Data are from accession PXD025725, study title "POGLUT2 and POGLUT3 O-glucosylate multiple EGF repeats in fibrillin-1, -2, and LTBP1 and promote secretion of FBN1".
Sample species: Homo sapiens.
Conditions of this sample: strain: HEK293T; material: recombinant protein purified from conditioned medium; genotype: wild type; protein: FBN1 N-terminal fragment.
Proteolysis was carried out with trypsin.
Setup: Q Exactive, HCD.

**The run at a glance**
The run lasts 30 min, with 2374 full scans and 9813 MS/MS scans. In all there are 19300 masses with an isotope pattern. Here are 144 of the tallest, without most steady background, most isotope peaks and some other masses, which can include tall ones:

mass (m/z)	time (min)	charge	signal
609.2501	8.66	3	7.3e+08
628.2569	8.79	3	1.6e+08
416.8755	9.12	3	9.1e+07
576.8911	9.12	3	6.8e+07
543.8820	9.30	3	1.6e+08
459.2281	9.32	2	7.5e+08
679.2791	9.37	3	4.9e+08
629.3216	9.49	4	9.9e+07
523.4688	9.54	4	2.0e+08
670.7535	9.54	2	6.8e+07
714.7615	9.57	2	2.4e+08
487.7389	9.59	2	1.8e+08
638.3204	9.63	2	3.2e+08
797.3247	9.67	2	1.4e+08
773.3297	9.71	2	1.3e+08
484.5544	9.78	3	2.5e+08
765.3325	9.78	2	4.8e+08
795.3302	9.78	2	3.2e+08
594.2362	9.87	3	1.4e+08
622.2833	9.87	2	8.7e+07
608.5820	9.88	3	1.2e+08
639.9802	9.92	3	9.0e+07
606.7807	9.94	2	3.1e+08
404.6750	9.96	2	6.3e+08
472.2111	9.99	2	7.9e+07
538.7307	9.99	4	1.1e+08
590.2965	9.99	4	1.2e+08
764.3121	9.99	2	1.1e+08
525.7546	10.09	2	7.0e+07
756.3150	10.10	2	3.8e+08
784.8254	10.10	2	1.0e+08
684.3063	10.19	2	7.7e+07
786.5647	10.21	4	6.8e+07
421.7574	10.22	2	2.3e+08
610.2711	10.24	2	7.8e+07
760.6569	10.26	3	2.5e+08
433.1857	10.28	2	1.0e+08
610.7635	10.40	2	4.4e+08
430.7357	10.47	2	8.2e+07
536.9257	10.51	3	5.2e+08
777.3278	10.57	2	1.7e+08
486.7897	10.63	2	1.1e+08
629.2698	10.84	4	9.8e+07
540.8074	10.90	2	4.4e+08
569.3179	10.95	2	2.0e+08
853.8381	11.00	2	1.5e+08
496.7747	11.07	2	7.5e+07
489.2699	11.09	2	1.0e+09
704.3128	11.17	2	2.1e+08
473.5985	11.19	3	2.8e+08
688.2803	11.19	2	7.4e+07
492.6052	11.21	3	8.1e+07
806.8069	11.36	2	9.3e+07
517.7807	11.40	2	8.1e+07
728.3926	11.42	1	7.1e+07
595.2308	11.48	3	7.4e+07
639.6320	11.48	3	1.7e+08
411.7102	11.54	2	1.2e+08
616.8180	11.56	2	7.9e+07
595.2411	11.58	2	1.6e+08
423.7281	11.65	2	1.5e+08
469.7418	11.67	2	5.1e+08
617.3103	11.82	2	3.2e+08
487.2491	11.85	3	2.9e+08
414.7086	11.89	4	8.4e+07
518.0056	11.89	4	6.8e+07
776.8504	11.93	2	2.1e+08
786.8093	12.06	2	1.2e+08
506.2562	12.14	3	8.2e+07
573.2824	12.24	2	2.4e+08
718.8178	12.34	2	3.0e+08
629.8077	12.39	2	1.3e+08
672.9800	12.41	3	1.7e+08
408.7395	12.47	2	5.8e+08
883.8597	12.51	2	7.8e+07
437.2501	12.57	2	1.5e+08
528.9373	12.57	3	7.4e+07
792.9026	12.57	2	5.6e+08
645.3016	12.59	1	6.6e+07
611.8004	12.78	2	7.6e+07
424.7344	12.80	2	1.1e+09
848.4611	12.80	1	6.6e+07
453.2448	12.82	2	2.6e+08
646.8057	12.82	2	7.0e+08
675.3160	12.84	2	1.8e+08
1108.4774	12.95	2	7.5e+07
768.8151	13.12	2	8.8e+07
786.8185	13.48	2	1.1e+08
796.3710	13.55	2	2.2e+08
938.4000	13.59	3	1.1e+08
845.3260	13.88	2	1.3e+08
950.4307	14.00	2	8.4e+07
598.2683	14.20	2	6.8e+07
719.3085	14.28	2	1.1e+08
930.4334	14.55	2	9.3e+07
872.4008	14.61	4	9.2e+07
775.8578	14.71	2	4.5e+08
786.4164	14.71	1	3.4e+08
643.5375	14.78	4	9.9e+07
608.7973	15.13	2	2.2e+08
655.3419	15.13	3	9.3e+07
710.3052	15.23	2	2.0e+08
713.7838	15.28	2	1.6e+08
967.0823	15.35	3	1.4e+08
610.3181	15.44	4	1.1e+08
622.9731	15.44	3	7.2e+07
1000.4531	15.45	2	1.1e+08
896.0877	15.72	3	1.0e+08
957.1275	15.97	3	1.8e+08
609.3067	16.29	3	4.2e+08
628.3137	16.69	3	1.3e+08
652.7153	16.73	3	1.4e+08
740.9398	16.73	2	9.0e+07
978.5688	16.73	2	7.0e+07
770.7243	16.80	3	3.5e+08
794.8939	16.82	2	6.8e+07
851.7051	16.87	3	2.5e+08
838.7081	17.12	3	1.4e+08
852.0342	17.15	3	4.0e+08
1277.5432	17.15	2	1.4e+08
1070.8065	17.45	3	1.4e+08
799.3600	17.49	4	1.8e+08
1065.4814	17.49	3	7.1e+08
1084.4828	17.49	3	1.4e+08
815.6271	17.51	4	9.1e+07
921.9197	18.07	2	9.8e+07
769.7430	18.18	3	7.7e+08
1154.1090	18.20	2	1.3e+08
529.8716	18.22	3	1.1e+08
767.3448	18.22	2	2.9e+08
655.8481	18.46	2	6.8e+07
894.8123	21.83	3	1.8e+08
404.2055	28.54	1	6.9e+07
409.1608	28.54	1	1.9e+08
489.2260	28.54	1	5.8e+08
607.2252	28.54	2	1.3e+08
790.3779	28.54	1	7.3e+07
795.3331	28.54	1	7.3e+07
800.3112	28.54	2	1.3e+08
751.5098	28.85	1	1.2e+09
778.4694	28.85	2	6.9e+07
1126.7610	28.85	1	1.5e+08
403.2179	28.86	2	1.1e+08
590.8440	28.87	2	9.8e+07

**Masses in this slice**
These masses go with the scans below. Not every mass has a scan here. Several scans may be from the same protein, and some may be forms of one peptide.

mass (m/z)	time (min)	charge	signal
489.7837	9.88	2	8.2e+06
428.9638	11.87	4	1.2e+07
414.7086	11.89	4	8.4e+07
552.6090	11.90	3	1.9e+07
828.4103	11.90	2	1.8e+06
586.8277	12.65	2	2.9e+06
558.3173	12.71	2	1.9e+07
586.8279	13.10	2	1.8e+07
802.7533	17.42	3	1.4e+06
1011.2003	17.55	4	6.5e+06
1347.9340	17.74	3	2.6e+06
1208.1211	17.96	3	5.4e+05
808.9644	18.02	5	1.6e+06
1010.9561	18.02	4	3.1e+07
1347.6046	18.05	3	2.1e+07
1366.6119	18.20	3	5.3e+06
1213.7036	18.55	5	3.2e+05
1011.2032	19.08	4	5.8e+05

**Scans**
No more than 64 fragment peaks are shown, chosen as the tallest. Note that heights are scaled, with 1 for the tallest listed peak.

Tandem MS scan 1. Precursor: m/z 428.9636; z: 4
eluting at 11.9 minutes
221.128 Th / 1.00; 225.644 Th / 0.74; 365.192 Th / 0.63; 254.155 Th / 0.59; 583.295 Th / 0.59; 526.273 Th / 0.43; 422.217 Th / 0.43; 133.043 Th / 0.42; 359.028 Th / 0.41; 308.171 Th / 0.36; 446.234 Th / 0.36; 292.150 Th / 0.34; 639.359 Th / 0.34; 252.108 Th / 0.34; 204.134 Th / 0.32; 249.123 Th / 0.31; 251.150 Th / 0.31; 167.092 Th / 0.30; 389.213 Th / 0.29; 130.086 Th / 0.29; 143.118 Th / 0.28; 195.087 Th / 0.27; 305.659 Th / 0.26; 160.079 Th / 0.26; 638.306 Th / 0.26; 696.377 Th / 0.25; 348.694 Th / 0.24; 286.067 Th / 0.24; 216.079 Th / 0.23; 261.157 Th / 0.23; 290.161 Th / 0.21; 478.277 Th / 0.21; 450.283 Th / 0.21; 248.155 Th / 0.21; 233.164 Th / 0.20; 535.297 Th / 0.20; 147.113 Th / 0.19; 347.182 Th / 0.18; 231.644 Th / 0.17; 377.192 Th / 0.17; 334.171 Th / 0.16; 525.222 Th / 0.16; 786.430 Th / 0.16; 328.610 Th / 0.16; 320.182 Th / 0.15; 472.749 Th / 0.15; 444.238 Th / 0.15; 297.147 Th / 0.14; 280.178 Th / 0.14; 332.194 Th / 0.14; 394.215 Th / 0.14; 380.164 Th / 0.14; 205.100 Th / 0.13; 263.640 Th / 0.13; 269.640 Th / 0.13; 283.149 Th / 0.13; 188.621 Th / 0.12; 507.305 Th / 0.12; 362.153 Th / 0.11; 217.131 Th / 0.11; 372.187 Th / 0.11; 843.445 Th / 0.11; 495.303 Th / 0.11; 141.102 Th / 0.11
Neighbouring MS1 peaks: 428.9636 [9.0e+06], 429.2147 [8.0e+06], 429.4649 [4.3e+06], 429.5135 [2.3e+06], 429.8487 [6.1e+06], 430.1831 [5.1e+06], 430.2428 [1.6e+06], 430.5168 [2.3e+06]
Putative peptide: not identified

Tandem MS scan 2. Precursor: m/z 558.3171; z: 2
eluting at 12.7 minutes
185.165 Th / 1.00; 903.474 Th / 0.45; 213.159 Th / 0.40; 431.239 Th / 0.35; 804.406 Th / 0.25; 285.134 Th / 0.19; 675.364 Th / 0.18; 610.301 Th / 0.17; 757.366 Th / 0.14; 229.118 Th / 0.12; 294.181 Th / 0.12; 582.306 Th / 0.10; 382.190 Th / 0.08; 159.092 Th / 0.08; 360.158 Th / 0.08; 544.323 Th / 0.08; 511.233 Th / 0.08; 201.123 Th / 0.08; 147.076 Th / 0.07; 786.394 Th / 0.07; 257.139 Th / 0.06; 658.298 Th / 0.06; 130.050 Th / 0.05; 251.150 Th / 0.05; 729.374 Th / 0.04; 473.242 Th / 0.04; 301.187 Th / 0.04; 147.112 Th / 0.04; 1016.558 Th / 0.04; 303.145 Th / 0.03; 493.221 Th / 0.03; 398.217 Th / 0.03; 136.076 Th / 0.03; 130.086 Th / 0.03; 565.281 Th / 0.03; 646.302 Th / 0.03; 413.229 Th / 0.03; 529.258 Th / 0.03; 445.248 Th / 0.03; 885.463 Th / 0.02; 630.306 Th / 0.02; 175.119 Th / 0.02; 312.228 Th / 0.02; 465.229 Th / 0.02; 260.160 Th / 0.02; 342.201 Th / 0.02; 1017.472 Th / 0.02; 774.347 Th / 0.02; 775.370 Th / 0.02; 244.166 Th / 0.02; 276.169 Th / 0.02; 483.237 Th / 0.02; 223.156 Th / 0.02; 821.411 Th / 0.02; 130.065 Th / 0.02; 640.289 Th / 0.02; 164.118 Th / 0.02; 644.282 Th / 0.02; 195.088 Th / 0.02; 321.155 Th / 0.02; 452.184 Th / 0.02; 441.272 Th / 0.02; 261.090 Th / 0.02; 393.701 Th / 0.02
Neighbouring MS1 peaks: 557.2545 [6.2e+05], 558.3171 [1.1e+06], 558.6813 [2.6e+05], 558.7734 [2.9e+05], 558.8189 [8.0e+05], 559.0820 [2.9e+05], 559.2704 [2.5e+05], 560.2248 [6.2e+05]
Putative peptide: VIVEMIHFK
Posterior probability: 0.99
From: Stanniocalcin-2 (STC2, O76061)
Fragment matches:
130.086	y_1-NH3
147.112	y_1
185.165	a_2
201.123	internal VE-CO
213.159	b_2
223.156	internal IH-CO
229.118	internal VE
251.150	internal IH
257.139	internal HF-CO
261.090	internal EM
276.169	y_2-H2O
285.134	internal HF
294.181	y_2
312.228	b_3
342.201	internal IVE
360.158	internal VEM
382.190	internal MIH
393.701	y_6-H2O²⁺
398.217	internal IHF
413.229	y_3-H2O
431.239	y_3
441.272	b_4
473.242	internal IVEM
511.233	internal EMIH
529.258	internal MIHF
544.323	y_4
675.364	y_5
786.394	y_6-H2O
804.406	y_6
885.463	y_7-H2O
903.474	y_7
1016.558	y_8

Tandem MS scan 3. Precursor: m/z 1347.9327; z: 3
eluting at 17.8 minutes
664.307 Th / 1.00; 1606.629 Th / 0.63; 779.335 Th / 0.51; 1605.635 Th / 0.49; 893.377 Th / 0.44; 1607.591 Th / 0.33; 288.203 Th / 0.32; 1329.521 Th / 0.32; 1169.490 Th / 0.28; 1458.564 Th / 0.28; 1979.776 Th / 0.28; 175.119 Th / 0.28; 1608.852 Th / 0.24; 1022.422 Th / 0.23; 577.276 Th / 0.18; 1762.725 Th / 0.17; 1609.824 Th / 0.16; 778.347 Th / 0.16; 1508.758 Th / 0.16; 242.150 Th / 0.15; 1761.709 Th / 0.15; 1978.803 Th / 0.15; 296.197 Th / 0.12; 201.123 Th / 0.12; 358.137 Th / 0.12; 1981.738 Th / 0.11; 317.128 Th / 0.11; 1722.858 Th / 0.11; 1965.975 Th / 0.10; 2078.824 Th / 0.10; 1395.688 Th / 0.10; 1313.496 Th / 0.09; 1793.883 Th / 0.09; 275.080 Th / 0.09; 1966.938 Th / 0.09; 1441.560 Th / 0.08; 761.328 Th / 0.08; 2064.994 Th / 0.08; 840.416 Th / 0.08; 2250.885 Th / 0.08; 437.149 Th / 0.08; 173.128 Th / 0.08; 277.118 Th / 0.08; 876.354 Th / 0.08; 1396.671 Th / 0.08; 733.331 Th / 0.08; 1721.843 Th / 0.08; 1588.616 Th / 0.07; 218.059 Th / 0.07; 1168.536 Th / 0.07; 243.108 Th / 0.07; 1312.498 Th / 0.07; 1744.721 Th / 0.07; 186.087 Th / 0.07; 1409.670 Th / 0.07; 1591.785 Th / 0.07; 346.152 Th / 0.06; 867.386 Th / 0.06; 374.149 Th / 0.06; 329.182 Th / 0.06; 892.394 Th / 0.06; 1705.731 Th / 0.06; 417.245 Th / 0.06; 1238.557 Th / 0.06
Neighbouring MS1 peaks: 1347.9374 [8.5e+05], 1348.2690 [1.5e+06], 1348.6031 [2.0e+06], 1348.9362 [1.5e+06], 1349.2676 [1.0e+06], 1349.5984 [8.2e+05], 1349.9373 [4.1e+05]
Putative peptide: LSLQNTAEIQHC[+57.0215]LVNAGDVGC[+57.0215]GVFEC[+57.0215]FEN[+0.9840]NSC[+57.0215]EIR
Posterior probability: 0.60
Lower-ranked matches: LSLQNTAEIQHC[+57.0215]LVNAGDVGC[+57.0215]GVFEC[+57.0215]FENN[+0.9840]SC[+57.0215]EIR 0.40
From: Stanniocalcin-2 (STC2, O76061)
Fragment matches, assuming the first:
173.128	a_2
175.119	y_1
186.087	internal NA
201.123	b_2
218.059	internal GC[+57.0215]
242.150	internal LQ
243.108	internal QN
275.080	internal GC[+57.0215]G
277.118	internal FE
288.203	y_2
296.197	b_3-H2O
317.128	internal VGC[+57.0215]
329.182	internal SLQ
358.137	internal NAGD
374.149	internal VGC[+57.0215]G
417.245	y_3
437.149	internal FEC[+57.0215]
577.276	y_4
664.307	y_5
761.328	y_6-NH3
778.347	y_6
840.416	b_8-NH3
876.354	y_7-NH3
893.377	y_7
1022.422	y_8
1169.490	y_9
1312.498	y_10-NH3
1313.496	y_10-NH3 iso1
1329.521	y_10
1458.564	y_11
1508.758	b_13
1588.616	y_12-NH3
1605.635	y_12
1606.629	y_12 iso1
1761.709	y_14
1762.725	y_14 iso1

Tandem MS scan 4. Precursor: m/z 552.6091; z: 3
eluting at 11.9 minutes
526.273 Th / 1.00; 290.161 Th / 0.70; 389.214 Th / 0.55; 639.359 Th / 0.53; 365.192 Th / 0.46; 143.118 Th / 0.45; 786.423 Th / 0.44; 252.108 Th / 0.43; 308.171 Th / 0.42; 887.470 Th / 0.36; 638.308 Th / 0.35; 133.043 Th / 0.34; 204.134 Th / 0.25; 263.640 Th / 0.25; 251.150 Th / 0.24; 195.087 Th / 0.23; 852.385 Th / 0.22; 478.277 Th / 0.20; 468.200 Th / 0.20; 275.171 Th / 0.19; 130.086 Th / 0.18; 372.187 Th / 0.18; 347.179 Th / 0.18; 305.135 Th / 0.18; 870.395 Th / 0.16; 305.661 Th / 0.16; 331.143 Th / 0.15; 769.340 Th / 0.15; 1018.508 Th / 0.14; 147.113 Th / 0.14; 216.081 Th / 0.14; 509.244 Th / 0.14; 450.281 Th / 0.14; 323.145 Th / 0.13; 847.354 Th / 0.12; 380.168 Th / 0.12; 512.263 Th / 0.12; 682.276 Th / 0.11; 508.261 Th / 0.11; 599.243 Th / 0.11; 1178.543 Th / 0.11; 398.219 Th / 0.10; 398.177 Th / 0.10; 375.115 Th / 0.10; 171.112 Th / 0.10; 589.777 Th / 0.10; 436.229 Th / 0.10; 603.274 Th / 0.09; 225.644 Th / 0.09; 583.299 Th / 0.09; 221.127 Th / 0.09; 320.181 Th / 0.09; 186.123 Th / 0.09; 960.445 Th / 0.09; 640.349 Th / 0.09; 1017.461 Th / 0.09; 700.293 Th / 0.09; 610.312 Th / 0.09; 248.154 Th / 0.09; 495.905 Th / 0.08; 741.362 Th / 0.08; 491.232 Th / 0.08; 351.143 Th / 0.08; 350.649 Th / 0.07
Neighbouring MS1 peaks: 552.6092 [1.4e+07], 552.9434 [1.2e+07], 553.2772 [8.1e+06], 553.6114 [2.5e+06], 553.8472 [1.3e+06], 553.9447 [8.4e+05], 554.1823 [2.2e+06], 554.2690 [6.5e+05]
Putative peptide: GLHGIC[+57.0215]MTFLHNAGK
Posterior probability: 0.99
From: Stanniocalcin-2 (STC2, O76061)
Fragment matches:
130.086	y_1-NH3
133.043	C(cam) immonium
143.118	a_2
147.113	y_1
171.112	b_2
186.123	y_2-H2O
195.087	internal HG
204.134	y_2
251.150	internal LH
252.108	internal HN
263.640	y_5²⁺
275.171	y_3
290.161	b_3-H2O
308.171	b_3
320.181	y_6²⁺
323.145	internal HNA
331.143	internal GIC[+57.0215]
347.179	b_4-H2O
365.192	b_4
372.187	y_4-NH3
380.168	internal HNAG
389.214	y_4
398.219	internal FLH
436.229	internal LHNA
450.281	a_5
468.200	internal HGIC[+57.0215]
478.277	b_5
495.905	y_13³⁺
512.263	internal FLHN
526.273	y_5
589.777	y_10²⁺
610.312	a_6
638.308	b_6
639.359	y_6
769.340	b_7
786.423	y_7
852.385	b_8-H2O
870.395	b_8
887.470	y_8
1017.461	b_9
1018.508	y_9
1178.543	y_10

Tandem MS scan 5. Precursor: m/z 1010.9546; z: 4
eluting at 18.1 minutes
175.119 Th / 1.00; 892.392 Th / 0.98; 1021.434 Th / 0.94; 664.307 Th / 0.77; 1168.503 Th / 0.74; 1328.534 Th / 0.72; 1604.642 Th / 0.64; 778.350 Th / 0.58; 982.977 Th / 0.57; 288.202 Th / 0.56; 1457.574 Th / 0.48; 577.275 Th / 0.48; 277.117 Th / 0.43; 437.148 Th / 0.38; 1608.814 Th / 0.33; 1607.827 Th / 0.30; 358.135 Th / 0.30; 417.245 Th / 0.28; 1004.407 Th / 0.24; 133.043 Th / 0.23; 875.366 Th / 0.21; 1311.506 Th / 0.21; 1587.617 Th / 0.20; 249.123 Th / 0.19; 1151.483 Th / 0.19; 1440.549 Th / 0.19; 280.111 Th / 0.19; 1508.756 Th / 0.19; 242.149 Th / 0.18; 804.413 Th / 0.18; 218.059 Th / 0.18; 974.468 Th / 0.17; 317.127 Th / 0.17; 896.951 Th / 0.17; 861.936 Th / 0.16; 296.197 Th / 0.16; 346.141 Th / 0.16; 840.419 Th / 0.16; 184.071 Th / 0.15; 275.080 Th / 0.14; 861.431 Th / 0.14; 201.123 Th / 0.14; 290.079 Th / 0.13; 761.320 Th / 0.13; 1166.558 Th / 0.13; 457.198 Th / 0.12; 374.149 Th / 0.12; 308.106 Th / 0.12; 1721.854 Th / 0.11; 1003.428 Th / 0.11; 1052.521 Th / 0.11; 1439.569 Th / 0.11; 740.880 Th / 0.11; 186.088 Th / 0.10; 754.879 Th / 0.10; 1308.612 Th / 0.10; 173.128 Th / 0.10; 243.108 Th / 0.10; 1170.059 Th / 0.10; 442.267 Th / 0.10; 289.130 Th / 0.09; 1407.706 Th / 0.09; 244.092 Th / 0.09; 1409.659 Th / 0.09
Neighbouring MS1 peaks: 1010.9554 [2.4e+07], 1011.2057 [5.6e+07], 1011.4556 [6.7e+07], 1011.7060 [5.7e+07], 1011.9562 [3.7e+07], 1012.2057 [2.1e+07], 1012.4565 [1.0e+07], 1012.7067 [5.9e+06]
Putative peptide: LSLQNTAEIQHC[+57.0215]LVNAGDVGC[+57.0215]GVFEC[+57.0215]FENNSC[+57.0215]EIR
Posterior probability: 0.99
From: Stanniocalcin-2 (STC2, O76061)
Fragment matches:
133.043	C(cam) immonium
173.128	a_2
175.119	y_1
186.088	internal NA
201.123	b_2
218.059	internal GC[+57.0215]
242.149	internal LQ
243.108	internal QN
244.092	internal EN
249.123	internal FE-CO
275.080	internal GC[+57.0215]G
277.117	internal FE
280.111	internal C[+57.0215]F-CO
288.202	y_2
290.079	internal EC[+57.0215]
296.197	b_3-H2O
308.106	internal C[+57.0215]F
317.127	internal VGC[+57.0215]
358.135	internal ENN
374.149	internal VGC[+57.0215]G
417.245	y_3
437.148	internal FEC[+57.0215]
442.267	b_4
577.275	y_4
664.307	y_5
754.879	b_13²⁺
761.320	y_6-NH3
778.350	y_6
804.413	b_14²⁺
861.431	b_15²⁺
861.936	b_15²⁺ iso1
875.366	y_7-NH3
892.392	y_7
896.951	b_16²⁺
974.468	b_18-NH3²⁺
982.977	b_18²⁺
1003.428	y_8-H2O
1004.407	y_8-NH3
1021.434	y_8
1151.483	y_9-NH3
1168.503	y_9
1311.506	y_10-NH3
1328.534	y_10
1439.569	y_11-H2O
1440.549	y_11-NH3
1457.574	y_11
1508.756	b_13
1587.617	y_12-NH3
1604.642	y_12
1607.827	b_14
1721.854	b_15

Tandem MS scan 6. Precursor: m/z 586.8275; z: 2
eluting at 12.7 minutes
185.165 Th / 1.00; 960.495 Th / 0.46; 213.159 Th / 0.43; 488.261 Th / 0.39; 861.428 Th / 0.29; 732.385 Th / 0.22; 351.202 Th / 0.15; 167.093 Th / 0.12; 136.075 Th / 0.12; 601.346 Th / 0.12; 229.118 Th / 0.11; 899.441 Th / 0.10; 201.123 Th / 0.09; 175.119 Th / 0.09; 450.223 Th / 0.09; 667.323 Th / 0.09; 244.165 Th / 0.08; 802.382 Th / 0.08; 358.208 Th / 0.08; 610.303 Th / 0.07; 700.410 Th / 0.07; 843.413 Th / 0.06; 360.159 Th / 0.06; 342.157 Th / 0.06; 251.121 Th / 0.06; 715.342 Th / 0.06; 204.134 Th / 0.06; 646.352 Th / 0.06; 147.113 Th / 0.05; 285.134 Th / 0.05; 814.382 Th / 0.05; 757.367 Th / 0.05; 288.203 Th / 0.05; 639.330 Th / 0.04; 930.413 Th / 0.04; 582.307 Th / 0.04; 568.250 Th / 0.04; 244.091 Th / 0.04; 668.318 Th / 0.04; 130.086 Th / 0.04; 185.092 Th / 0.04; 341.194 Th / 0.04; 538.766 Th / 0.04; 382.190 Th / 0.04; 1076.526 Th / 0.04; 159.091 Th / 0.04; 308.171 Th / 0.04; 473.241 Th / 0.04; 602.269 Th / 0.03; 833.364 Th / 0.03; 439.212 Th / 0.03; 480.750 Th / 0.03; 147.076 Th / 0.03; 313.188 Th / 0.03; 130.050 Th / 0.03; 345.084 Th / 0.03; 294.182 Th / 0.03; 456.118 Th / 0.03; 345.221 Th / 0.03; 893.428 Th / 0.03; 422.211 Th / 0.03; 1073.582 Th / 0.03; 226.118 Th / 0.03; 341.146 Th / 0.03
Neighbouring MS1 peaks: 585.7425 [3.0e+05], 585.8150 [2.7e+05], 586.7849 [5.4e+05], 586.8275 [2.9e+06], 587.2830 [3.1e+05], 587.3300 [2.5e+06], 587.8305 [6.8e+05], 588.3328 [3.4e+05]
Relative to scan 2, the neutral mass is about 57.02 Da heavier. The peaks in common include scan 2's b_2, y_1 and y_2. Shifted by that mass: that scan's y_3 to 488.261, y_4 to 601.346, y_5 to 732.385, y_6 to 861.428, y_7 to 960.495.
Putative peptide: VIVEMIH[+57.0215]FK
Posterior probability: 0.60
From: Stanniocalcin-2 (STC2, O76061), if the peptide is right
Fragment matches:
130.086	y_1-NH3
147.113	y_1
185.165	a_2
201.123	internal VE-CO
213.159	b_2
229.118	internal VE
294.182	y_2
308.171	internal IH[+57.0215]
342.157	internal H[+57.0215]F
360.159	internal VEM
422.211	y_6-H2O²⁺
439.212	internal MIH[+57.0215]
473.241	internal IVEM
480.750	y_7²⁺
488.261	y_3
568.250	internal EMIH[+57.0215]
601.346	y_4
732.385	y_5
843.413	y_6-H2O
861.428	y_6
960.495	y_7
1073.582	y_8

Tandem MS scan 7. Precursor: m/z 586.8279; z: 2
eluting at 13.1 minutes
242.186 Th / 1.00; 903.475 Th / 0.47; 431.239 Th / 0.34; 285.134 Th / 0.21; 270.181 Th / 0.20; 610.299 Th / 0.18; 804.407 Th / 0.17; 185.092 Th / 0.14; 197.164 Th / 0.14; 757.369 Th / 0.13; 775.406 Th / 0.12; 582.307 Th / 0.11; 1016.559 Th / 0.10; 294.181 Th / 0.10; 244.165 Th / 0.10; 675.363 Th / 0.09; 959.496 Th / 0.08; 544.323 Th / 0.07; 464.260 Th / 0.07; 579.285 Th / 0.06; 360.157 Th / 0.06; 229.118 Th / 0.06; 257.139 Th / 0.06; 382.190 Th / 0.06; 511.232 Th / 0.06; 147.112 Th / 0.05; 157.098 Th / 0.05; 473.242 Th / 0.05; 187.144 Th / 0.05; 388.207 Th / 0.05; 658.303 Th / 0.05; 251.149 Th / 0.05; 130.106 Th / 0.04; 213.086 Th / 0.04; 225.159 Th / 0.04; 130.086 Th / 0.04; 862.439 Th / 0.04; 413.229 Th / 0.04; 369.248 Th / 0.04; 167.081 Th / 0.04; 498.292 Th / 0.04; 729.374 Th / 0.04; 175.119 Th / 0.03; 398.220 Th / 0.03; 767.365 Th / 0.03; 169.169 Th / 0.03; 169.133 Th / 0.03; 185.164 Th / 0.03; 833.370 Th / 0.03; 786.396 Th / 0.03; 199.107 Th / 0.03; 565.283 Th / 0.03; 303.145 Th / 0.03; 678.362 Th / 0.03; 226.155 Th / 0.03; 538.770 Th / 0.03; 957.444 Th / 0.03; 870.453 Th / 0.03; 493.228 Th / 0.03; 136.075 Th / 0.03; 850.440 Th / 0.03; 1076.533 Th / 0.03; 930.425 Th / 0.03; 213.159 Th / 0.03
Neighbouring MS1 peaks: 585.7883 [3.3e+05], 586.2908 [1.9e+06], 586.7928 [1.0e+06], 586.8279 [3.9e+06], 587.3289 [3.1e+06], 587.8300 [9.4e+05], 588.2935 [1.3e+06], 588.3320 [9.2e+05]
Against scan 2, the neutral mass is about 57.02 Da heavier. The peaks in common include that scan's y_1, y_2, y_3, y_4, y_5, y_6, y_7 and y_8. Moved by the same mass: that scan's b_2 to 270.181, b_3 to 369.248, b_4 to 498.292.
Putative peptide: [+57.0215]-VIVEMIHFK
Posterior probability: 0.85
From: Stanniocalcin-2 (STC2, O76061)
Fragment matches:
130.086	y_1-NH3
147.112	y_1
157.098	b_1
185.164	internal IV-CO
213.159	internal IV
229.118	internal VE
242.186	a_2
251.149	internal IH
257.139	internal HF-CO
270.181	b_2
285.134	internal HF
294.181	y_2
360.157	internal VEM
369.248	b_3
382.190	internal MIH
398.220	internal IHF
413.229	y_3-H2O
431.239	y_3
473.242	internal IVEM
498.292	b_4
511.232	internal EMIH
544.323	y_4
675.363	y_5
786.396	y_6-H2O
804.407	y_6
903.475	y_7
1016.559	y_8

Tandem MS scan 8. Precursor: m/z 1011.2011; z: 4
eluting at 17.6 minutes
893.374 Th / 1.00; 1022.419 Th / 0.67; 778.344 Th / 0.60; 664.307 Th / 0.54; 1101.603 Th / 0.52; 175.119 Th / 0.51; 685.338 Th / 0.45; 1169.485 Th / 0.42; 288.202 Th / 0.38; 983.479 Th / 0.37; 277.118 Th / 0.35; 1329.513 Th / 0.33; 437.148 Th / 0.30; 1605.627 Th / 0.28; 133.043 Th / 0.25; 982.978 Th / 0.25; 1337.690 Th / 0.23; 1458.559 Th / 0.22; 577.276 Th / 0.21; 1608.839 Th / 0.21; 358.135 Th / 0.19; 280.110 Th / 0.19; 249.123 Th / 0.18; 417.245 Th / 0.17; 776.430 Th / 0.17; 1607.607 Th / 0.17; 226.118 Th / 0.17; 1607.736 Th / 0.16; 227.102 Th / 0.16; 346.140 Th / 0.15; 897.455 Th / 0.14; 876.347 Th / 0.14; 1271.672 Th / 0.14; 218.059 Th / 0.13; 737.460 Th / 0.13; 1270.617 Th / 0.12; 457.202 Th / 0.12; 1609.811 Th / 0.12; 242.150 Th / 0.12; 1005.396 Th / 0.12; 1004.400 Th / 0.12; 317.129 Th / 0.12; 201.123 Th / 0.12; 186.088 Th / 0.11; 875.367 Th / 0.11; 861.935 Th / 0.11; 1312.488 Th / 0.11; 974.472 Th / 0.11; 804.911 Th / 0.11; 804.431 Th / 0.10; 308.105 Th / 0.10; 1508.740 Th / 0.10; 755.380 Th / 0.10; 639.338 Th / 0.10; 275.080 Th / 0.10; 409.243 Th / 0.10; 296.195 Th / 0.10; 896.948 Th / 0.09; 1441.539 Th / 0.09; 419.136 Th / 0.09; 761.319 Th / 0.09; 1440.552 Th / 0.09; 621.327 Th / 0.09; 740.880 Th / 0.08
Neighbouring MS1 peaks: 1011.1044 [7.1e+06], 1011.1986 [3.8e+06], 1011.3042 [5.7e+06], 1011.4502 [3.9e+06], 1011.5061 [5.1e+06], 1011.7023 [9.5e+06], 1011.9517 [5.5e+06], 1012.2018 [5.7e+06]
Relative to scan 5, the neutral mass is about 0.99 Da heavier. Recurring here: that scan's b_16²⁺, b_18²⁺, y_1, y_2, y_3, y_4, y_5 and y_6. Moved by the same mass: scan 5's y_7 to 893.374, y_8 to 1022.419, y_9 to 1169.485, y_10 to 1329.513, y_11 to 1458.559.
Putative peptide: LSLQNTAEIQHC[+57.0215]LVNAGDVGC[+57.0215]GVFEC[+57.0215]FEN[+0.9840]NSC[+57.0215]EIR
Posterior probability: 0.80
Lower-ranked matches: LSLQNTAEIQHC[+57.0215]LVNAGDVGC[+57.0215]GVFEC[+57.0215]FENN[+0.9840]SC[+57.0215]EIR 0.05
From: Stanniocalcin-2 (STC2, O76061)
Fragment matches, assuming the first:
133.043	C(cam) immonium
175.119	y_1
186.088	internal NA
201.123	b_2
218.059	internal GC[+57.0215]
242.150	internal LQ
249.123	internal FE-CO
275.080	internal GC[+57.0215]G
277.118	internal FE
280.110	internal C[+57.0215]F-CO
288.202	y_2
296.195	b_3-H2O
308.105	internal C[+57.0215]F
317.129	internal VGC[+57.0215]
358.135	internal NAGD
417.245	y_3
419.136	internal FEC[+57.0215]-H2O
437.148	internal FEC[+57.0215]
577.276	y_4
664.307	y_5
761.319	y_6-NH3
778.344	y_6
875.367	y_7-H2O
876.347	y_7-NH3
893.374	y_7
896.948	b_16²⁺
897.455	b_16²⁺ iso1
974.472	b_18-NH3²⁺
982.978	b_18²⁺
983.479	b_18²⁺ iso1
1004.400	y_8-H2O
1005.396	y_8-NH3
1022.419	y_8
1169.485	y_9
1312.488	y_10-NH3
1329.513	y_10
1440.552	y_11-H2O
1441.539	y_11-NH3
1458.559	y_11
1508.740	b_13
1605.627	y_12

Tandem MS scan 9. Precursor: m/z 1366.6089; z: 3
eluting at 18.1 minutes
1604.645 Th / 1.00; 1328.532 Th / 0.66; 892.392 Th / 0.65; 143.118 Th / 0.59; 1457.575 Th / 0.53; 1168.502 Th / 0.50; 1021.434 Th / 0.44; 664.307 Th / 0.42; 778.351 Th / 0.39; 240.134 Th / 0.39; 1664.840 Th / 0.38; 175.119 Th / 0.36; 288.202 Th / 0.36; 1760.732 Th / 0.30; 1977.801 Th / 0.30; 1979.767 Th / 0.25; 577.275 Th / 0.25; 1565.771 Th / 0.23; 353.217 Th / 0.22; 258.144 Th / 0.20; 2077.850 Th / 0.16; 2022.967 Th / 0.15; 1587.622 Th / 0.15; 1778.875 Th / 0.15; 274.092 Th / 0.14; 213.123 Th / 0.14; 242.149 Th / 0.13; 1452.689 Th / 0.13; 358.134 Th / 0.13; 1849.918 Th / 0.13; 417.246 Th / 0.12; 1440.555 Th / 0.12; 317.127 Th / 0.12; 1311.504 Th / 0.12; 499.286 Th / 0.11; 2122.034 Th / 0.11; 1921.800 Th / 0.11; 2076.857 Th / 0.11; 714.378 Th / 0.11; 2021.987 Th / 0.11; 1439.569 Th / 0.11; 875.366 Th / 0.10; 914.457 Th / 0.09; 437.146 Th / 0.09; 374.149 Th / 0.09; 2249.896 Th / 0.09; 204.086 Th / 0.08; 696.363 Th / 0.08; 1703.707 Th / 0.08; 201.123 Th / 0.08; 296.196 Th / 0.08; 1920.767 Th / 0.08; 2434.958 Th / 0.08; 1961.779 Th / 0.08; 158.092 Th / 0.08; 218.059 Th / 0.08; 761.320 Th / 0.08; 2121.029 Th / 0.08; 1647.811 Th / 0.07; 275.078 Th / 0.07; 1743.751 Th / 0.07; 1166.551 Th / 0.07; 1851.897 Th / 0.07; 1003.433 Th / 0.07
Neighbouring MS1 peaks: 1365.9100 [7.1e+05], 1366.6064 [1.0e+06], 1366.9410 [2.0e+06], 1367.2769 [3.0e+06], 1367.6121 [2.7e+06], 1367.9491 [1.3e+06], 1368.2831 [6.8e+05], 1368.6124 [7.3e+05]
Compared with scan 5, this peptide measures about 57.02 Da heavier. Recurring here: that scan's y_5, y_6, y_7, y_8, y_9, y_10, y_11 and y_12. Shifted by that mass: that scan's b_2 to 258.144, b_4 to 499.286, b_13 to 1565.771, b_14 to 1664.840, b_15 to 1778.875.
Putative peptide: [+57.0215]-LSLQNTAEIQHC[+57.0215]LVNAGDVGC[+57.0215]GVFEC[+57.0215]FENNSC[+57.0215]EIR
Posterior probability: 0.50
From: Stanniocalcin-2 (STC2, O76061), if the peptide is right
Fragment matches:
143.118	a_1
158.092	y_1-NH3
175.119	y_1
201.123	internal SL
218.059	internal GC[+57.0215]
240.134	b_2-H2O
242.149	internal LQ
258.144	b_2
275.078	internal GC[+57.0215]G
288.202	y_2
317.127	internal VGC[+57.0215]
353.217	b_3-H2O
358.134	internal ENN
374.149	internal VGC[+57.0215]G
417.246	y_3
437.146	internal FEC[+57.0215]
499.286	b_4
577.275	y_4
664.307	y_5
696.363	b_6-H2O
714.378	b_6
761.320	y_6-NH3
778.351	y_6
875.366	y_7-NH3
892.392	y_7
914.457	b_8
1003.433	y_8-H2O
1021.434	y_8
1168.502	y_9
1311.504	y_10-NH3
1328.532	y_10
1439.569	y_11-H2O
1440.555	y_11-NH3
1452.689	b_12
1457.575	y_11
1565.771	b_13
1587.622	y_12-NH3
1604.645	y_12
1647.811	b_14-NH3
1664.840	b_14
1703.707	y_13
1760.732	y_14
1778.875	b_15
1849.918	b_16
1920.767	y_15
1977.801	y_16
2076.857	y_17
2077.850	y_17 iso1
2121.029	b_19
2122.034	b_19 iso1

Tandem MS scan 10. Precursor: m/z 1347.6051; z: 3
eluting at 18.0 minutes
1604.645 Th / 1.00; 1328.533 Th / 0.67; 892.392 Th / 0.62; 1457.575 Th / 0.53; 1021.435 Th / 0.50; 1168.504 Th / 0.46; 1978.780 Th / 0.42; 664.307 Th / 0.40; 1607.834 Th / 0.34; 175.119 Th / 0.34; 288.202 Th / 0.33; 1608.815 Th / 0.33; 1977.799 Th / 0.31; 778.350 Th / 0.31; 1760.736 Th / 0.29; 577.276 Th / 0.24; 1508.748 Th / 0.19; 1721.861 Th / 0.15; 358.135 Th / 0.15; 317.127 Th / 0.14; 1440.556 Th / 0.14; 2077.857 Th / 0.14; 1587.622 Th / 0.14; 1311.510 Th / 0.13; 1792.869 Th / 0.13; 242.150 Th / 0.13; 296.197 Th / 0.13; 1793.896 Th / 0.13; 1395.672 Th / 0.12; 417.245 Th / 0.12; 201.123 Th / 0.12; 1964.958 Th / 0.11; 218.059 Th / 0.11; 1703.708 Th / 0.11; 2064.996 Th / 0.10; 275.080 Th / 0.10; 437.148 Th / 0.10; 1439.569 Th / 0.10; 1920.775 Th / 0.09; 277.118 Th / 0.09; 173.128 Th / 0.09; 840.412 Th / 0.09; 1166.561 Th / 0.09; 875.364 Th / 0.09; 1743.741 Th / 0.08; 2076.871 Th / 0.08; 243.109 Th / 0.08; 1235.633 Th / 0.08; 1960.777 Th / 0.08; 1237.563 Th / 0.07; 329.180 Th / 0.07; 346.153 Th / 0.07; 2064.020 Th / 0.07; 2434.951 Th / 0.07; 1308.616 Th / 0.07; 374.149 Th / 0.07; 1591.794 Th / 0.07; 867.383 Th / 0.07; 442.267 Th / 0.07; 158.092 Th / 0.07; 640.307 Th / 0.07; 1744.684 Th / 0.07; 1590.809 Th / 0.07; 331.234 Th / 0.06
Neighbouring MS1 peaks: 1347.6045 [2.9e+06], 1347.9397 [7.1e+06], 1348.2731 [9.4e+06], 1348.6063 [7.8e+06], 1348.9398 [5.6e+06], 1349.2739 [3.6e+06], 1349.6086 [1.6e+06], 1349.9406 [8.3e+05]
The same neutral mass as scan 5, at another charge and at about the same time. Recurring here: scan 5's y_5, y_6, y_7, y_8, y_9, y_10, y_11 and y_12.
Putative peptide: LSLQNTAEIQHC[+57.0215]LVNAGDVGC[+57.0215]GVFEC[+57.0215]FENNSC[+57.0215]EIR
Posterior probability: 0.99
From: Stanniocalcin-2 (STC2, O76061)
Fragment matches:
158.092	y_1-NH3
173.128	a_2
175.119	y_1
201.123	b_2
218.059	internal GC[+57.0215]
242.150	internal LQ
243.109	internal QN
275.080	internal GC[+57.0215]G
277.118	internal FE
288.202	y_2
296.197	b_3-H2O
317.127	internal VGC[+57.0215]
329.180	internal SLQ
358.135	internal ENN
374.149	internal VGC[+57.0215]G
417.245	y_3
437.148	internal FEC[+57.0215]
442.267	b_4
577.276	y_4
664.307	y_5
778.350	y_6
840.412	b_8-NH3
875.364	y_7-NH3
892.392	y_7
1021.435	y_8
1168.504	y_9
1235.633	b_11
1311.510	y_10-NH3
1328.533	y_10
1395.672	b_12
1439.569	y_11-H2O
1440.556	y_11-NH3
1457.575	y_11
1508.748	b_13
1587.622	y_12-NH3
1604.645	y_12
1703.708	y_13
1721.861	b_15
1760.736	y_14
1920.775	y_15
1964.958	b_18
1977.799	y_16
2064.020	b_19
2076.871	y_17
2077.857	y_17 iso1

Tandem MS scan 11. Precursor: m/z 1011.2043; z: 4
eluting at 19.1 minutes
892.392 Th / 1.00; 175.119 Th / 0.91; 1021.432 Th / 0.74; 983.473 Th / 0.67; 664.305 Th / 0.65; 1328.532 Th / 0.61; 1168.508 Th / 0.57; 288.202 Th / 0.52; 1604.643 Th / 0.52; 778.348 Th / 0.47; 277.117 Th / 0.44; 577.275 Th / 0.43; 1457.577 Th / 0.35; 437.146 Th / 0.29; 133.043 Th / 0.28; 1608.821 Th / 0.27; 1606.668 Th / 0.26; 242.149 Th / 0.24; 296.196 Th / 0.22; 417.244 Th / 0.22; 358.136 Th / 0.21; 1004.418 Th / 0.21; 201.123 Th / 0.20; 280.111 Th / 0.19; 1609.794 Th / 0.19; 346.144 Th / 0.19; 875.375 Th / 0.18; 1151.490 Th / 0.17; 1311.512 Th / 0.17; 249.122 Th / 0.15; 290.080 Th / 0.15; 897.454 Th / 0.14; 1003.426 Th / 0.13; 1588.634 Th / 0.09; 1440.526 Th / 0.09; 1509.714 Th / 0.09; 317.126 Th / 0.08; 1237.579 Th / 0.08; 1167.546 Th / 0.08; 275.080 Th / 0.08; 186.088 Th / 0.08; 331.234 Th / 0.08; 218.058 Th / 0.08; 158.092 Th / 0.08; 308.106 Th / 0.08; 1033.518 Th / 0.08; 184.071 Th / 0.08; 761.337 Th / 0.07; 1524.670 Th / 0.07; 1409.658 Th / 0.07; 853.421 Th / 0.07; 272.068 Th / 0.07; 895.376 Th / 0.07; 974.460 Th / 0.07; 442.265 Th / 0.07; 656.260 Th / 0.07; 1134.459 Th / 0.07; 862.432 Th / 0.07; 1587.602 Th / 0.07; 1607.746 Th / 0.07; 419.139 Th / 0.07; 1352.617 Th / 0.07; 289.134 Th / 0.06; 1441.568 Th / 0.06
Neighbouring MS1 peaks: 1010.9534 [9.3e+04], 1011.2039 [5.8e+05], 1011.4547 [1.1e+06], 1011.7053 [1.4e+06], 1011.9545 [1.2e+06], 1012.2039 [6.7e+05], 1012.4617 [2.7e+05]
Putative peptide: LSLQN[+0.9840]TAEIQHC[+57.0215]LVNAGDVGC[+57.0215]GVFEC[+57.0215]FENNSC[+57.0215]EIR
Posterior probability: 0.40
Lower-ranked matches: LSLQNTAEIQHC[+57.0215]LVNAGDVGC[+57.0215]GVFEC[+57.0215]FENNSC[+57.0215]EIR at M+1 0.25; LSLQNTAEIQHC[+57.0215]LVN[+0.9840]AGDVGC[+57.0215]GVFEC[+57.0215]FENNSC[+57.0215]EIR 0.15; LSLQNTAEIQ[+0.9840]HC[+57.0215]LVNAGDVGC[+57.0215]GVFEC[+57.0215]FENNSC[+57.0215]EIR 0.10
From: Stanniocalcin-2 (STC2, O76061)
Fragment matches, assuming the first:
133.043	C(cam) immonium
158.092	y_1-NH3
175.119	y_1
186.088	internal NA
201.123	b_2
218.058	internal GC[+57.0215]
242.149	internal LQ
249.122	internal FE-CO
272.068	internal EC[+57.0215]-H2O
275.080	internal GC[+57.0215]G
277.117	internal FE
280.111	internal C[+57.0215]F-CO
288.202	y_2
290.080	internal EC[+57.0215]
296.196	b_3-H2O
308.106	internal C[+57.0215]F
317.126	internal VGC[+57.0215]
358.136	internal ENN
417.244	y_3
419.139	internal FEC[+57.0215]-H2O
437.146	internal FEC[+57.0215]
442.265	b_4
577.275	y_4
656.260	y_10-NH3²⁺
664.305	y_5
778.348	y_6
853.421	b_15-NH3²⁺
875.375	y_7-NH3
892.392	y_7
974.460	b_18-H2O²⁺
983.473	b_18²⁺
1003.426	y_8-H2O
1021.432	y_8
1168.508	y_9
1311.512	y_10-NH3
1328.532	y_10
1457.577	y_11
1587.602	y_12-NH3
1604.643	y_12

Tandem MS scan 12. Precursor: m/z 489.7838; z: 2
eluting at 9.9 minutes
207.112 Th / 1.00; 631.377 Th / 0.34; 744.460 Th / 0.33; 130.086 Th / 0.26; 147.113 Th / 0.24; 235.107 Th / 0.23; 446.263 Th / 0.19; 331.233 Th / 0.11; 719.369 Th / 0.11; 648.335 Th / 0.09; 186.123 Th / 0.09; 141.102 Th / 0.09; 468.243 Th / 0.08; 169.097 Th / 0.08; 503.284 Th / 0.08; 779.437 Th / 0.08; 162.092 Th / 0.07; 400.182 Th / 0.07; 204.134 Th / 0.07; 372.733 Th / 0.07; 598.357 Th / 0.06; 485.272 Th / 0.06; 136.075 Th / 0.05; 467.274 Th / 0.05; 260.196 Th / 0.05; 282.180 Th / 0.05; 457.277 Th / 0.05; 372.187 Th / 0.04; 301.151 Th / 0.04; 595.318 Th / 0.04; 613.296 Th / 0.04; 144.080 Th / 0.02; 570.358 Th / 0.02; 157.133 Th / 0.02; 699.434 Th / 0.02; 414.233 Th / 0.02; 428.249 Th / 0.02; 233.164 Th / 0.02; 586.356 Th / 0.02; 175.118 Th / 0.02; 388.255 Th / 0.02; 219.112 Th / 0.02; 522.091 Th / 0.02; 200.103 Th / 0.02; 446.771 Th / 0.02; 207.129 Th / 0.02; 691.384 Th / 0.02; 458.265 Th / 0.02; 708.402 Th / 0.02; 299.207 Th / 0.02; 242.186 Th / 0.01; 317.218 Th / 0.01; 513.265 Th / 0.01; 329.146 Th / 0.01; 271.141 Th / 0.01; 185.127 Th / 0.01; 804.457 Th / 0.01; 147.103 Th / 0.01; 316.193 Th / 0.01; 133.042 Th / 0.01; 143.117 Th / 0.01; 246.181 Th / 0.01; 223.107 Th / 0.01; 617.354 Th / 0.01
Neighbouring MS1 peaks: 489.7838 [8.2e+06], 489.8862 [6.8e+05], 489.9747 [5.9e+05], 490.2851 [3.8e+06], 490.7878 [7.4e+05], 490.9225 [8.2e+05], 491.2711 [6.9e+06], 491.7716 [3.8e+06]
Putative peptide: SFIK[+57.0215]DALK
Posterior probability: 0.55
Lower-ranked matches: SFIKD[+57.0215]ALK 0.15
From: Stanniocalcin-2 (STC2, O76061), if the peptide is right
Fragment matches, assuming the first:
130.086	y_1-NH3
147.113	y_1
157.133	internal AL-CO
185.127	internal AL
207.112	a_2
235.107	b_2
242.186	y_2-H2O
260.196	y_2
299.207	internal IK[+57.0215]
301.151	internal K[+57.0215]D
316.193	y_5²⁺
331.233	y_3
372.187	internal K[+57.0215]DA
372.733	y_6²⁺
414.233	internal IK[+57.0215]D
428.249	y_4-H2O
446.263	y_4
485.272	internal IK[+57.0215]DA
631.377	y_5
648.335	b_5
719.369	b_6
744.460	y_6

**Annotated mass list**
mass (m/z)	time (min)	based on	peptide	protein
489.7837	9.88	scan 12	SFIK[+57.0215]DALK (uncertain)	STC2, if the peptide is right
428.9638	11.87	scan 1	unknown	-
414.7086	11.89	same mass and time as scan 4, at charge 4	GLHGIC[+57.0215]MTFLHNAGK	STC2
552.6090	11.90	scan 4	GLHGIC[+57.0215]MTFLHNAGK	STC2
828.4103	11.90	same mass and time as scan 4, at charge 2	GLHGIC[+57.0215]MTFLHNAGK	STC2
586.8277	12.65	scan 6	VIVEMIH[+57.0215]FK (uncertain)	STC2, if the peptide is right
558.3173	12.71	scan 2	VIVEMIHFK	STC2
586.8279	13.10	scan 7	[+57.0215]-VIVEMIHFK	STC2
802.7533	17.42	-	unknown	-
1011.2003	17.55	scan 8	LSLQNTAEIQHC[+57.0215]LVNAGDVGC[+57.0215]GVFEC[+57.0215]FEN[+0.9840]NSC[+57.0215]EIR (site uncertain)	STC2
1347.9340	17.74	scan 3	LSLQNTAEIQHC[+57.0215]LVNAGDVGC[+57.0215]GVFEC[+57.0215]FEN[+0.9840]NSC[+57.0215]EIR (site uncertain)	STC2
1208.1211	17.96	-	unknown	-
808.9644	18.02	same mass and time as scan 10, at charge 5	LSLQNTAEIQHC[+57.0215]LVNAGDVGC[+57.0215]GVFEC[+57.0215]FENNSC[+57.0215]EIR	STC2
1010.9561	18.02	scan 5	LSLQNTAEIQHC[+57.0215]LVNAGDVGC[+57.0215]GVFEC[+57.0215]FENNSC[+57.0215]EIR	STC2
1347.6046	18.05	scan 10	LSLQNTAEIQHC[+57.0215]LVNAGDVGC[+57.0215]GVFEC[+57.0215]FENNSC[+57.0215]EIR	STC2
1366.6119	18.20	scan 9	[+57.0215]-LSLQNTAEIQHC[+57.0215]LVNAGDVGC[+57.0215]GVFEC[+57.0215]FENNSC[+57.0215]EIR (uncertain)	STC2, if the peptide is right
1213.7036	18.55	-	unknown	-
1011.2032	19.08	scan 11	LSLQN[+0.9840]TAEIQHC[+57.0215]LVNAGDVGC[+57.0215]GVFEC[+57.0215]FENNSC[+57.0215]EIR (modification uncertain)	STC2

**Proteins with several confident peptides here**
- Scans 2, 3, 4, 5, 7, 8, 10 and 11: 3 peptides of Stanniocalcin-2 (STC2, O76061). These scans cover residues 45-94 and 155-163 of its 302 residues. Scans 6, 9 and 12 may belong here too.